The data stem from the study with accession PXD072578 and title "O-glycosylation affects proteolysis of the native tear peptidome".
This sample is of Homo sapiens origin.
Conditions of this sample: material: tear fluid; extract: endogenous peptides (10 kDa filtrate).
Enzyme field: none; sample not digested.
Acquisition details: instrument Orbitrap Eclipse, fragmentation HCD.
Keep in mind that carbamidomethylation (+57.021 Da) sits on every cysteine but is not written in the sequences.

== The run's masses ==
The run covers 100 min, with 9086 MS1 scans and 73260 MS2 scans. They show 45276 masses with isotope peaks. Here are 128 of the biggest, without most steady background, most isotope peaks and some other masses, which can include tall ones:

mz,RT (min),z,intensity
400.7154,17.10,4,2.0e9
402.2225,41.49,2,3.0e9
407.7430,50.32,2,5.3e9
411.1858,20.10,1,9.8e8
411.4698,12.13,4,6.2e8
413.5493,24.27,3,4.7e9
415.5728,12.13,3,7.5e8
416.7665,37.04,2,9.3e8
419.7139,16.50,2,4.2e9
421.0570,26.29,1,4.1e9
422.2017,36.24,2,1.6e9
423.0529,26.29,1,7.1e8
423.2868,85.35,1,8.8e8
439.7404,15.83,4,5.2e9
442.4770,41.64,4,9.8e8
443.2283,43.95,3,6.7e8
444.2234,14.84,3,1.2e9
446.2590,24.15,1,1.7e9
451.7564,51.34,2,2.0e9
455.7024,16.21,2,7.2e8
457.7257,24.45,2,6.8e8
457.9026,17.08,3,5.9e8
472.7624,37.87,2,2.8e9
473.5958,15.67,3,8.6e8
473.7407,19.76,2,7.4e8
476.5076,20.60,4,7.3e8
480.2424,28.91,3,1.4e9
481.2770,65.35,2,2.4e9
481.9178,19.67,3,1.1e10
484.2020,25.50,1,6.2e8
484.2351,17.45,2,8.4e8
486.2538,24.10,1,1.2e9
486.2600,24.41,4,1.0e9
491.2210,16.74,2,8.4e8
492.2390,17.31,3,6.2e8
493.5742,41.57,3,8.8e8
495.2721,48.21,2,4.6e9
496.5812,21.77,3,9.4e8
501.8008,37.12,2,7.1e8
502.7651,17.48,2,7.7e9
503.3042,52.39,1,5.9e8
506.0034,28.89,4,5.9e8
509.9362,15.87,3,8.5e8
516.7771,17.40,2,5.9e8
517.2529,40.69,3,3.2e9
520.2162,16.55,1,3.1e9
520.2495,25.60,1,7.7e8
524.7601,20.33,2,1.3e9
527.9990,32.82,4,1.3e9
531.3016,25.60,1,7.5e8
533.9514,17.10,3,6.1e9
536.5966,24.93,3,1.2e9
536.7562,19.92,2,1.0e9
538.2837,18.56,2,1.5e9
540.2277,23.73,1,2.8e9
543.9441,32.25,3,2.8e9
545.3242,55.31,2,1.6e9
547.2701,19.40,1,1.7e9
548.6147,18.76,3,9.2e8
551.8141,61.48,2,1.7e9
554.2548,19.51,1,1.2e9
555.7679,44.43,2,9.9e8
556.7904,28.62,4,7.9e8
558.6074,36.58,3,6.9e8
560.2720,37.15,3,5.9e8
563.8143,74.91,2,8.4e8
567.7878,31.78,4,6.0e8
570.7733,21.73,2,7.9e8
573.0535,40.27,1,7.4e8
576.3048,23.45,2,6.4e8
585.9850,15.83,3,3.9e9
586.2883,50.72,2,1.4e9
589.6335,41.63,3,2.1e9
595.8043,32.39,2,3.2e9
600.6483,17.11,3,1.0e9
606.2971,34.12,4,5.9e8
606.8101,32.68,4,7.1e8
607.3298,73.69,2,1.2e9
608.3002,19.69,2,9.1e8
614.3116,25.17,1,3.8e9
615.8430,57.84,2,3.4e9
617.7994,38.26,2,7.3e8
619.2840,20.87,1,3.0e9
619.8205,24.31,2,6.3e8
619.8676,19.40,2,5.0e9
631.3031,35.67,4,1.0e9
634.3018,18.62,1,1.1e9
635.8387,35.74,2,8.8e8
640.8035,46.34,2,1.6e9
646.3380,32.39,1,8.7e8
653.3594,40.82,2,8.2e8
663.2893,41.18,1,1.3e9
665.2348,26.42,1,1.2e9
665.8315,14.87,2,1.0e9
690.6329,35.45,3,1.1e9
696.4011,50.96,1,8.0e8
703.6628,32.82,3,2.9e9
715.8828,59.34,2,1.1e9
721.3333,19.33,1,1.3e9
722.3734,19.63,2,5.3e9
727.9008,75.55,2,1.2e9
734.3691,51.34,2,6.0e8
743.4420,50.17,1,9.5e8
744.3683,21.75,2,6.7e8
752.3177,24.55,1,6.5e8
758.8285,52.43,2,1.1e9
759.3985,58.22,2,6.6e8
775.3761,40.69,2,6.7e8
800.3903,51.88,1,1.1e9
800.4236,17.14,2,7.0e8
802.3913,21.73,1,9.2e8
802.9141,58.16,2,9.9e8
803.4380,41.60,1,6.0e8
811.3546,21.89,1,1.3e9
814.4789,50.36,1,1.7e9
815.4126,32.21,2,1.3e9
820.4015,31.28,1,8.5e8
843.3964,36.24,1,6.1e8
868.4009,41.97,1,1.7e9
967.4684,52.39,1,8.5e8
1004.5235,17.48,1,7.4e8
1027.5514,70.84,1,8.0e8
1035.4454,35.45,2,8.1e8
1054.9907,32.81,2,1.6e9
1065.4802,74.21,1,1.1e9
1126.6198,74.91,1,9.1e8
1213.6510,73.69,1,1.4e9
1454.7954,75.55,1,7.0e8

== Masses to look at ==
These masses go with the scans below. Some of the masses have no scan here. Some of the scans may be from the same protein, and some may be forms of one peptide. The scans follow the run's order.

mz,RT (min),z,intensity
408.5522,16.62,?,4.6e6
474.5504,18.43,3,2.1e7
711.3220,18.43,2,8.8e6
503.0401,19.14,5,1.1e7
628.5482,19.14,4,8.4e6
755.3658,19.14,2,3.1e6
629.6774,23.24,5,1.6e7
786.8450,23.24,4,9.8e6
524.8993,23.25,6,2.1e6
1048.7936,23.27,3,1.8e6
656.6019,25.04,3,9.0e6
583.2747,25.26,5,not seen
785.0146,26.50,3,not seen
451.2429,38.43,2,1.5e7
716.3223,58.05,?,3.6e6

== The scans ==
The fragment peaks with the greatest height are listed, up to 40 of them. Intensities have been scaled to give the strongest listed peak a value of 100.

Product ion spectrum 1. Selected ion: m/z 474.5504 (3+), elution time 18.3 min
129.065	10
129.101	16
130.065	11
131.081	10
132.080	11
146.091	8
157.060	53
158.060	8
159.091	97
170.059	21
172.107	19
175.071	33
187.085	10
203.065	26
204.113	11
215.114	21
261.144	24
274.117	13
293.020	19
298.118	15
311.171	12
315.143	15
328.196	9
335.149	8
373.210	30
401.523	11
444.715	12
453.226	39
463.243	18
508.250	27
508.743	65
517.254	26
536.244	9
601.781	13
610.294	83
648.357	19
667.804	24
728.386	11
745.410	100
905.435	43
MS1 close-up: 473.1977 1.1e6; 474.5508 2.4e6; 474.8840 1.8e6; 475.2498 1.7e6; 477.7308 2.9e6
Top hit: SDWQCPGKKRC (99%)
From: Antileukoproteinase (SLPI, P03973)
Fragment assignments: 335.15 (y2), 463.24 (y3), 648.36 (y5), 745.41 (y6), 373.21 (y6^2), 905.44 (y7), 453.23 (y7^2), 517.25 (y8^2), 610.29 (y9^2), 667.80 (y10^2), 203.07 (b2), 728.39 (y6-NH3), 444.72 (y7-NH3^2), 508.74 (y8-NH3^2), 601.78 (y9-NH3^2), 175.07 (a2), 315.14 (internal WQ), 159.09 (imm. W)

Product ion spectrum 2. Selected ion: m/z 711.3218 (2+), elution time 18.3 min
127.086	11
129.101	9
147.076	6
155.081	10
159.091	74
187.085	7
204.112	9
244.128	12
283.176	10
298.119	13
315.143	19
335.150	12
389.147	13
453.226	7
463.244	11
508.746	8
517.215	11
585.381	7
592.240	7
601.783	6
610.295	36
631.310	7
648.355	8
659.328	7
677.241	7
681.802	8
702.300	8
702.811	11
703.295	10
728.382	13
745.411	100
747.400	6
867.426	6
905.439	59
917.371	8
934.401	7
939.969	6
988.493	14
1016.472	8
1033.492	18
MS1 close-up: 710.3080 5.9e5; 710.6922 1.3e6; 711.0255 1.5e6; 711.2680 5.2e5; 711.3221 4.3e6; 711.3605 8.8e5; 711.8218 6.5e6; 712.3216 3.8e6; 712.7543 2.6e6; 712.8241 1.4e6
The same neutral mass as scan 1, at another charge and at about the same time. Recurring here: that scan's y2, y3, y5, y6, y7, y7^2 and y9^2.
Top hit: SDWQCPGKKRC (99%)
From: Antileukoproteinase (SLPI, P03973)
Fragment assignments: 335.15 (y2), 463.24 (y3), 648.36 (y5), 745.41 (y6), 905.44 (y7), 453.23 (y7^2), 1033.49 (y8), 610.30 (y9^2), 389.15 (b3), 677.24 (b5), 728.38 (y6-NH3), 1016.47 (y8-NH3), 508.75 (y8-NH3^2), 601.78 (y9-NH3^2), 702.81 (parent-NH3^2), 127.09 (internal PG-CO), 155.08 (internal PG), 283.18 (internal PGK), 315.14 (internal WQ), 159.09 (imm. W)

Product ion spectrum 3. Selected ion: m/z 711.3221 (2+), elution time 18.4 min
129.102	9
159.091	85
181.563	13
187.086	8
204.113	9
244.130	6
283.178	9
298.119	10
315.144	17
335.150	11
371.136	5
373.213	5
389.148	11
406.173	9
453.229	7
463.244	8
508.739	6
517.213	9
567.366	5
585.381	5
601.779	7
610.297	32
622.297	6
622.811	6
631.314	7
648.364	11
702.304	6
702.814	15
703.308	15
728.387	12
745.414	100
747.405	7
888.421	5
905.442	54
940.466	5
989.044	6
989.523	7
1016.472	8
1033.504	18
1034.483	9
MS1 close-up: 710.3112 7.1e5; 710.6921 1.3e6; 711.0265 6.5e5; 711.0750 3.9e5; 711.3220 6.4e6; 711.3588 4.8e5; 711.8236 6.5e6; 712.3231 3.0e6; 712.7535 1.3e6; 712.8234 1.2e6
Same neutral mass as scan 1, in a different charge state and at about the same time. The peaks in common include scan 1's y2, y3, y5, y6, y6^2, y7, y7^2 and y9^2.
Top hit: SDWQCPGKKRC (99%)
From: Antileukoproteinase (SLPI, P03973)
Fragment assignments: 335.15 (y2), 463.24 (y3), 648.36 (y5), 745.41 (y6), 373.21 (y6^2), 905.44 (y7), 453.23 (y7^2), 1033.50 (y8), 610.30 (y9^2), 389.15 (b3), 517.21 (b4), 622.30 (b10^2), 728.39 (y6-NH3), 888.42 (y7-NH3), 1016.47 (y8-NH3), 508.74 (y8-NH3^2), 601.78 (y9-NH3^2), 371.14 (b3-H2O), 702.81 (parent-NH3^2), 283.18 (internal PGK), 315.14 (internal WQ), 159.09 (imm. W)

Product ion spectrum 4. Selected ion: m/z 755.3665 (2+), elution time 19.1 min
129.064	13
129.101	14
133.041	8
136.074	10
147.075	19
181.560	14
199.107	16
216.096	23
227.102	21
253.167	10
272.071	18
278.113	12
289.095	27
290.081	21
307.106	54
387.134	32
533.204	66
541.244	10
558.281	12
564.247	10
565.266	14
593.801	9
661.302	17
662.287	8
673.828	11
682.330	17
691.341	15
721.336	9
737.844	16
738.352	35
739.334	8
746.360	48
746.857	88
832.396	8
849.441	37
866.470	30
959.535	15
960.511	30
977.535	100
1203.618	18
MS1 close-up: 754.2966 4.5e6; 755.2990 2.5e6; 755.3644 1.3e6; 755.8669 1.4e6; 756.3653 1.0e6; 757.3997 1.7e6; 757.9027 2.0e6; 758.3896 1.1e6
Top hit: QCLRYKKPECQ (99%)
From: Antileukoproteinase (SLPI, P03973)
Fragment assignments: 147.08 (y1), 307.11 (y2), 533.20 (y4), 661.30 (y5), 691.34 (y10^2), 289.10 (b2), 558.28 (b4), 721.34 (b5), 849.44 (b6), 977.54 (b7), 1203.62 (b9), 682.33 (b10^2), 129.06 (y1-H2O), 290.08 (y2-NH3), 272.07 (b2-NH3), 959.54 (b7-H2O), 960.51 (b7-NH3), 593.80 (b9-NH3^2), 673.83 (b10-NH3^2), 746.36 (parent-H2O^2), 746.86 (parent-NH3^2), 199.11 (internal PE-CO), 227.10 (internal PE), 387.13 (internal PEC), 133.04 (imm. C(cam)), 136.07 (imm. Y)

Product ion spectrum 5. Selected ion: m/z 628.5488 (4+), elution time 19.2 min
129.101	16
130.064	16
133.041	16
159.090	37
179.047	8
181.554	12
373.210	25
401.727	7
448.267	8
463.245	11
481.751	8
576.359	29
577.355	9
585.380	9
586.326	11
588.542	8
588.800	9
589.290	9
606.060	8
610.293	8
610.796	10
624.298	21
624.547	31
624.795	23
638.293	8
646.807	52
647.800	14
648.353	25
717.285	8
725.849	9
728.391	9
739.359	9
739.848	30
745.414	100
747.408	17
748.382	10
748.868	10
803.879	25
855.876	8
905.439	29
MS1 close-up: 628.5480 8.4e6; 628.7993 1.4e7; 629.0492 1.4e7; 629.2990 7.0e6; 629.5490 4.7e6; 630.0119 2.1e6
Against scan 3, the neutral mass is about 1089.54 Da heavier. Recurring here: that scan's y3, y5, y6, y6^2, y7 and y9^2.
Top hit: RYKKPECQSDWQCPGKKRC (99%)
From: Antileukoproteinase (SLPI, P03973)
Fragment assignments: 179.05 (y1), 463.25 (y3), 648.35 (y5), 745.41 (y6), 373.21 (y6^2), 905.44 (y7), 610.29 (y9^2), 448.27 (b3), 576.36 (b4), 401.73 (b6^2), 481.75 (b7^2), 589.29 (b9^2), 646.81 (b10^2), 739.85 (b11^2), 803.88 (b12^2), 728.39 (y6-NH3), 638.29 (b10-NH3^2), 624.30 (parent-NH3^4), 133.04 (imm. C(cam)), 159.09 (imm. W), 610.80 (y9^2 iso1), 624.55 (parent-NH3^4 iso1), 624.80 (parent-NH3^4 iso2)

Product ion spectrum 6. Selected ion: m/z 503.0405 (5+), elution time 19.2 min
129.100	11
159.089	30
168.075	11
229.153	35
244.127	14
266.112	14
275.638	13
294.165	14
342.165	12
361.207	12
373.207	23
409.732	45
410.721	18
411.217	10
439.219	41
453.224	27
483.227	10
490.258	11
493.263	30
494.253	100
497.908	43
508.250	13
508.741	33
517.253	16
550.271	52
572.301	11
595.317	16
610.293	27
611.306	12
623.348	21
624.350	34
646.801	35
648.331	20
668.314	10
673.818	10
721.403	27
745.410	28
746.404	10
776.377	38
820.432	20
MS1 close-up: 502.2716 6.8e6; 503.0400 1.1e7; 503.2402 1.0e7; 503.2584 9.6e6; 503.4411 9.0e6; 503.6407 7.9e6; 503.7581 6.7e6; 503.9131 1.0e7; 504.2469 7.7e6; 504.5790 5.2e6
Same neutral mass as scan 5, in a different charge state and at about the same time. Shared peaks include scan 5's b10^2, y6, y6^2 and y9^2.
Top hit: RYKKPECQSDWQCPGKKRC (60%)
From: Antileukoproteinase (SLPI, P03973), if the peptide is right
Fragment assignments: 745.41 (y6), 373.21 (y6^2), 453.22 (y7^2), 517.25 (y8^2), 610.29 (y9^2), 646.80 (b10^2), 508.74 (y8-NH3^2), 159.09 (imm. W)

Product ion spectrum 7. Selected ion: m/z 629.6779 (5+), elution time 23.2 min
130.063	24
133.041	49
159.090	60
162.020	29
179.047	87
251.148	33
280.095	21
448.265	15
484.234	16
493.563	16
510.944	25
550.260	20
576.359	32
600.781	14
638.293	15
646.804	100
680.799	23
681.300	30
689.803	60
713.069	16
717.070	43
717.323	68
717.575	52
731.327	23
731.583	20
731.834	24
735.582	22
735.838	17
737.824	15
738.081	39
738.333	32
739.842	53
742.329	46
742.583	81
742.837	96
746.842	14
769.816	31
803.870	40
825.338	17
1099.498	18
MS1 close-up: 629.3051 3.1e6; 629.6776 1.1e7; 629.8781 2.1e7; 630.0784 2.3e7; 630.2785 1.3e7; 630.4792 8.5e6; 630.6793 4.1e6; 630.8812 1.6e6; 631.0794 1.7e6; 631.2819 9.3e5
Relative to scan 5, this peptide measures about 633.19 Da heavier. Recurring here: that scan's b3, b4, b10^2, b11^2, b12^2 and y1. Moved by the same mass, divided by the ion's charge: scan 5's y6^2 to 689.80 (y11^2 here).
Top hit: RYKKPECQSDWQCPGKKRCCPDTC (90%)
From: Antileukoproteinase (SLPI, P03973)
Fragment assignments: 179.05 (y1), 280.10 (y2), 689.80 (y11^2), 769.82 (y12^2), 448.27 (b3), 576.36 (b4), 646.80 (b10^2), 739.84 (b11^2), 493.56 (b11^3), 803.87 (b12^2), 680.80 (y11-H2O^2), 825.34 (y13-NH3^2), 638.29 (b10-NH3^2), 731.33 (b11-NH3^2), 133.04 (imm. C(cam)), 159.09 (imm. W), 681.30 (y11-H2O^2 iso1), 731.83 (b11-NH3^2 iso1)

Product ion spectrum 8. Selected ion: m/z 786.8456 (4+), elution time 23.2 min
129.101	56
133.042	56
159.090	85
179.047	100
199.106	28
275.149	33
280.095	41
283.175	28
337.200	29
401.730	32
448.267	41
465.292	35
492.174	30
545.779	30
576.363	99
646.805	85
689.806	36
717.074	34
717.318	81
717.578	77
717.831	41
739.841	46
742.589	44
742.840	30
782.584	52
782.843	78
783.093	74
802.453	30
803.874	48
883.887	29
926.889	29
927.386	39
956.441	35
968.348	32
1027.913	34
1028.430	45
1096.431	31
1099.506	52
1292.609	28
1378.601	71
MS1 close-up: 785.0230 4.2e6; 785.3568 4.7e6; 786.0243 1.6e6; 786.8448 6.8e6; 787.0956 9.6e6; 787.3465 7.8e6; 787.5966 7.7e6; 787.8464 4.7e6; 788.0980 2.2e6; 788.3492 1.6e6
The same neutral mass as scan 7, at another charge and at about the same time. The peaks in common include scan 7's b3, b4, b10^2, b11^2, b12^2, y1, y2 and y11^2.
Top hit: RYKKPECQSDWQCPGKKRCCPDTC (99%)
From: Antileukoproteinase (SLPI, P03973)
Fragment assignments: 179.05 (y1), 280.10 (y2), 492.17 (y4), 968.35 (y7), 1096.43 (y8), 1378.60 (y11), 689.81 (y11^2), 926.89 (y14^2), 1027.91 (y16^2), 448.27 (b3), 576.36 (b4), 802.45 (b6), 401.73 (b6^2), 545.78 (b8^2), 1292.61 (b10), 646.81 (b10^2), 739.84 (b11^2), 803.87 (b12^2), 883.89 (b13^2), 782.58 (parent-NH3^4), 283.18 (internal PGK), 133.04 (imm. C(cam)), 159.09 (imm. W), 927.39 (y14^2 iso1)

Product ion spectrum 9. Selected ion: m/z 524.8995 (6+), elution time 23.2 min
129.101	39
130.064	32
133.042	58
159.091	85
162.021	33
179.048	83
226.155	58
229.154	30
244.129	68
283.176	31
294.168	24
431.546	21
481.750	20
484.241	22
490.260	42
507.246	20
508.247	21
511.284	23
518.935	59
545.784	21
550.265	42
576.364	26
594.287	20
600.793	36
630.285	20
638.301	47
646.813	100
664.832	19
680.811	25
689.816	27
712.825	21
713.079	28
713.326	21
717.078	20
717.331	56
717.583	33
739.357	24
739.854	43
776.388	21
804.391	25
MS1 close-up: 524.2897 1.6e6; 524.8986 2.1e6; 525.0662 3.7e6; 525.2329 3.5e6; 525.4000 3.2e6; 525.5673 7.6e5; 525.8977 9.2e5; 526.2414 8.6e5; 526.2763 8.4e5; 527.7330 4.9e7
The same neutral mass as scan 8, at another charge and at about the same time. The peaks in common include that scan's b4, b8^2, b10^2, b11^2, y1 and y11^2.
Top hit: RYKKPECQSDWQCPGKKRCCPDTC (90%)
From: Antileukoproteinase (SLPI, P03973)
Fragment assignments: 179.05 (y1), 689.82 (y11^2), 576.36 (b4), 481.75 (b7^2), 545.78 (b8^2), 646.81 (b10^2), 431.55 (b10^3), 739.85 (b11^2), 680.81 (y11-H2O^2), 638.30 (b10-NH3^2), 159.09 (imm. W)

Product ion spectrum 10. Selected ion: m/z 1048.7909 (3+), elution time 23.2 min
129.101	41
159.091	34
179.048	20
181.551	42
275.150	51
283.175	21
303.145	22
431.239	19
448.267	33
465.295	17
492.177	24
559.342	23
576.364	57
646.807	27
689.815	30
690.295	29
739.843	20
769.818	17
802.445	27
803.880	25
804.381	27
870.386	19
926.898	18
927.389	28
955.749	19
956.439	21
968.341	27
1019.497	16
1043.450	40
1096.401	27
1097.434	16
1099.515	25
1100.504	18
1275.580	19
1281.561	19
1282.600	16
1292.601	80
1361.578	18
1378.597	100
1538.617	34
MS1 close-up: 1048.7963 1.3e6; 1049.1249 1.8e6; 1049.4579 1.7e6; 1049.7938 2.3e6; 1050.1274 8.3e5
Same neutral mass as scan 7, at another charge and at about the same time. The peaks in common include that scan's b3, b4, b10^2, b11^2, b12^2, y1, y11^2 and y12^2.
Top hit: RYKKPECQSDWQCPGKKRCCPDTC (90%)
From: Antileukoproteinase (SLPI, P03973)
Fragment assignments: 179.05 (y1), 492.18 (y4), 968.34 (y7), 1281.56 (y10), 1378.60 (y11), 689.82 (y11^2), 1538.62 (y12), 769.82 (y12^2), 926.90 (y14^2), 448.27 (b3), 576.36 (b4), 802.45 (b6), 1292.60 (b10), 646.81 (b10^2), 739.84 (b11^2), 803.88 (b12^2), 1361.58 (y11-NH3), 303.15 (b2-NH3), 431.24 (b3-NH3), 559.34 (b4-NH3), 1275.58 (b10-NH3), 283.18 (internal PGK), 159.09 (imm. W), 804.38 (b12^2 iso1)

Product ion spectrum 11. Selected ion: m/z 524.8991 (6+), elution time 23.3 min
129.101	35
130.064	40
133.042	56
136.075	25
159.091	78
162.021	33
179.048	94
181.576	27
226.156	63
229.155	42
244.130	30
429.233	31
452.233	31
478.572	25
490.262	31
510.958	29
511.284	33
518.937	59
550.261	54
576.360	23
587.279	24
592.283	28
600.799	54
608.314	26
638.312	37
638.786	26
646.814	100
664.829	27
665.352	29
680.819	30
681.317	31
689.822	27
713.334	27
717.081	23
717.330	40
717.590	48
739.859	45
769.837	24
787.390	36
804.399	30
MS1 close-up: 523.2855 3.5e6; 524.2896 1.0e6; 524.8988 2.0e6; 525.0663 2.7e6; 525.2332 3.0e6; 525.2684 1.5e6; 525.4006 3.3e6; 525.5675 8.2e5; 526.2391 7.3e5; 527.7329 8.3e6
Same neutral mass as scan 10, at another charge and at about the same time. Shared peaks include scan 10's b4, b10^2, b11^2 and y1.
Top hit: RYKKPECQSDWQCPGKKRCCPDTC (60%)
From: Antileukoproteinase (SLPI, P03973), if the peptide is right
Fragment assignments: 179.05 (y1), 576.36 (b4), 646.81 (b10^2), 739.86 (b11^2), 133.04 (imm. C(cam)), 136.08 (imm. Y), 159.09 (imm. W)

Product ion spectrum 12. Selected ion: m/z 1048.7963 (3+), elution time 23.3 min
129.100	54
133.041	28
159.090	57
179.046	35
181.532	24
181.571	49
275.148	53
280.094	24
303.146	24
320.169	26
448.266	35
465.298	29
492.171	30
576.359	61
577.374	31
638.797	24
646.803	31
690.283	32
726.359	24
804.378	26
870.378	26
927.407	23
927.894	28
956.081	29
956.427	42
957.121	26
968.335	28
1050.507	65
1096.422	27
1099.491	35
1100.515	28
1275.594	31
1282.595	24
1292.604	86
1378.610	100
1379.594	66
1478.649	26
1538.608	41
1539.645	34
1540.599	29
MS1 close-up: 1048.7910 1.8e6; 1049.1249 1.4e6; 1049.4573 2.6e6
Same neutral mass as scan 9, at another charge and at about the same time. Recurring here: scan 9's b4, b10^2 and y1.
Top hit: RYKKPECQSDWQCPGKKRCCPDTC (90%)
From: Antileukoproteinase (SLPI, P03973)
Fragment assignments: 179.05 (y1), 280.09 (y2), 492.17 (y4), 968.34 (y7), 1096.42 (y8), 1378.61 (y11), 1538.61 (y12), 320.17 (b2), 448.27 (b3), 576.36 (b4), 1292.60 (b10), 646.80 (b10^2), 1478.65 (b11), 303.15 (b2-NH3), 1275.59 (b10-NH3), 133.04 (imm. C(cam)), 159.09 (imm. W)

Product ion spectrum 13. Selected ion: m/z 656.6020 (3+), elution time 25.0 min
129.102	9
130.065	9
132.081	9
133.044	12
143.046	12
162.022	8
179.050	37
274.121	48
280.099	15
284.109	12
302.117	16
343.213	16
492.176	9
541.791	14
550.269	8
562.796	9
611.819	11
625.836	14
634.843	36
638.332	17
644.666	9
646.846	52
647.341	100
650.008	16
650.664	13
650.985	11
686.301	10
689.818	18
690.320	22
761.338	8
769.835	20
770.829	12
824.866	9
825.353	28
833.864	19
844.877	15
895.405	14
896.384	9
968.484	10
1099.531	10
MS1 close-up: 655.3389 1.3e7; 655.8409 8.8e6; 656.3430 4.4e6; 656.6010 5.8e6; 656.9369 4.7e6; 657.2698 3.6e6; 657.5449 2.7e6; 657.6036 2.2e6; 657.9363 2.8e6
Relative to scan 10, this peptide measures about 1176.57 Da lighter. The peaks in common include scan 10's y1, y4, y11^2 and y12^2.
Top hit: DWQCPGKKRCCPDTC (90%)
From: Antileukoproteinase (SLPI, P03973)
Fragment assignments: 179.05 (y1), 280.10 (y2), 492.18 (y4), 689.82 (y11^2), 769.84 (y12^2), 833.86 (y13^2), 302.12 (b2), 844.88 (b13^2), 895.41 (b14^2), 824.87 (y13-H2O^2), 825.35 (y13-NH3^2), 284.11 (b2-H2O), 274.12 (a2), 133.04 (imm. C(cam)), 690.32 (y11^2 iso1)

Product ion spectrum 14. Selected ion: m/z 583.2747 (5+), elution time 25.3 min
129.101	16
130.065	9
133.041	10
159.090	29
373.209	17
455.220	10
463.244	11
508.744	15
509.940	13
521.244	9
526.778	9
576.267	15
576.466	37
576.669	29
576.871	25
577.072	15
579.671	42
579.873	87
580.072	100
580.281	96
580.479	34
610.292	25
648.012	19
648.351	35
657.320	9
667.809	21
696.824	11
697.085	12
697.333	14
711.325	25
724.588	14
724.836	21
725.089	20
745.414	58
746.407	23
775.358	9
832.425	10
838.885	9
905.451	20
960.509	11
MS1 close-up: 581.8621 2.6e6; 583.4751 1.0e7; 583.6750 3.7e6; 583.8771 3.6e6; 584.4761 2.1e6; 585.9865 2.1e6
Compared with scan 5, the neutral mass is about 401.17 Da heavier. Shared peaks include scan 5's y3, y5, y6, y6^2, y7 and y9^2.
Top hit: QCLRYKKPECQSDWQCPGKKRC (90%)
From: Antileukoproteinase (SLPI, P03973)
Fragment assignments: 463.24 (y3), 648.35 (y5), 745.41 (y6), 373.21 (y6^2), 905.45 (y7), 610.29 (y9^2), 667.81 (y10^2), 711.33 (y11^2), 775.36 (y12^2), 455.22 (b10^3), 508.74 (y8-NH3^2), 832.43 (b6-NH3), 960.51 (b7-NH3), 838.89 (b13-NH3^2), 579.67 (parent-H2O^5), 579.87 (parent-NH3^5), 133.04 (imm. C(cam)), 159.09 (imm. W), 580.07 (parent-NH3^5 iso1)

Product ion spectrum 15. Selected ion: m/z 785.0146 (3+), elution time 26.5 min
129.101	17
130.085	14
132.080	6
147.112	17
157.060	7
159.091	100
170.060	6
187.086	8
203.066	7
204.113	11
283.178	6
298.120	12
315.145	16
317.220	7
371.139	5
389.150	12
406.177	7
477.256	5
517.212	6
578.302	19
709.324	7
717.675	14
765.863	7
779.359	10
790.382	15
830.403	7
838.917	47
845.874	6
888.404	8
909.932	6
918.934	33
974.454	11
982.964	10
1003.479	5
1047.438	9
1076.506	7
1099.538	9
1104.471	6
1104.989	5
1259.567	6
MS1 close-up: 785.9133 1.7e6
Against scan 3, the neutral mass is about 931.39 Da heavier. Shared peaks include that scan's b3 and b4. Shifted by that mass, divided by the ion's charge: that scan's y6^2 to 838.92 (y14^2 here), y7^2 to 918.93 (y15^2 here).
Top hit: SDWQCPGKKRCCPDTCGIK (99%)
From: Antileukoproteinase (SLPI, P03973)
Fragment assignments: 147.11 (y1), 317.22 (y3), 477.26 (y4), 578.30 (y5), 790.38 (y7), 838.92 (y14^2), 918.93 (y15^2), 982.96 (y16^2), 717.68 (y17^3), 203.07 (b2), 389.15 (b3), 517.21 (b4), 1047.44 (b17^2), 130.09 (y1-NH3), 830.40 (y14-NH3^2), 909.93 (y15-H2O^2), 974.45 (y16-NH3^2), 371.14 (b3-H2O), 779.36 (parent-NH3^3), 283.18 (internal PGK), 159.09 (imm. W)

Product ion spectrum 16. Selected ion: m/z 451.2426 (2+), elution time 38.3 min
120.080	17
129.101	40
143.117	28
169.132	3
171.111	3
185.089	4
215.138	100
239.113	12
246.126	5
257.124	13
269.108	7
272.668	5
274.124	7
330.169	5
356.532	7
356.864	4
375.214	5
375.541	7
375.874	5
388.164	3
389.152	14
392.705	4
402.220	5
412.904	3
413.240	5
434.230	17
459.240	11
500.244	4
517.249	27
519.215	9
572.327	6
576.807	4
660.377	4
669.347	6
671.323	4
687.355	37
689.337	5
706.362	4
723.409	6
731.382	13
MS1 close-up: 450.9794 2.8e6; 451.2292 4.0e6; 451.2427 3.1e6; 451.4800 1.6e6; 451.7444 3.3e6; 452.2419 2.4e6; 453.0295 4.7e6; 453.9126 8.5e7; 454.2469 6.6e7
Top hit: GIKCLDPV (80%)
From: Antileukoproteinase (SLPI, P03973), if the peptide is right
Fragment assignments: 215.14 (y2), 330.17 (y3), 731.38 (y6), 171.11 (b2), 459.24 (b4), 572.33 (b5), 687.36 (b6), 392.71 (b7^2), 669.35 (b6-H2O), 143.12 (a2), 274.12 (internal CL), 389.15 (internal CLD), 402.22 (internal IKC), 517.25 (internal KCLD)

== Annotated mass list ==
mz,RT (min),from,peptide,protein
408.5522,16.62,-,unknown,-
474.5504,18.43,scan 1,SDWQCPGKKRC,SLPI
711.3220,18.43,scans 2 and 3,SDWQCPGKKRC,SLPI
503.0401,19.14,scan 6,RYKKPECQSDWQCPGKKRC (uncertain),"SLPI, if the peptide is right"
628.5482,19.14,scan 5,RYKKPECQSDWQCPGKKRC,SLPI
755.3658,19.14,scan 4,QCLRYKKPECQ,SLPI
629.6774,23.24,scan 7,RYKKPECQSDWQCPGKKRCCPDTC,SLPI
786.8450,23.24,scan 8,RYKKPECQSDWQCPGKKRCCPDTC,SLPI
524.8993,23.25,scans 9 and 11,RYKKPECQSDWQCPGKKRCCPDTC,SLPI
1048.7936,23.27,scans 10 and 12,RYKKPECQSDWQCPGKKRCCPDTC,SLPI
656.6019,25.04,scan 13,DWQCPGKKRCCPDTC,SLPI
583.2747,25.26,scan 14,QCLRYKKPECQSDWQCPGKKRC,SLPI
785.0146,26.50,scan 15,SDWQCPGKKRCCPDTCGIK,SLPI
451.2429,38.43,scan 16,GIKCLDPV (uncertain),"SLPI, if the peptide is right"
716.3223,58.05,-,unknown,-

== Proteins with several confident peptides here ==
- Scans 1, 2, 3, 4, 5, 7, 8, 9, 10, 12, 13, 14 and 15: 7 peptides of Antileukoproteinase (SLPI, P03973). These scans cover residues 42-71 of its 132 residues. Scans 6, 11 and 16 may belong here too.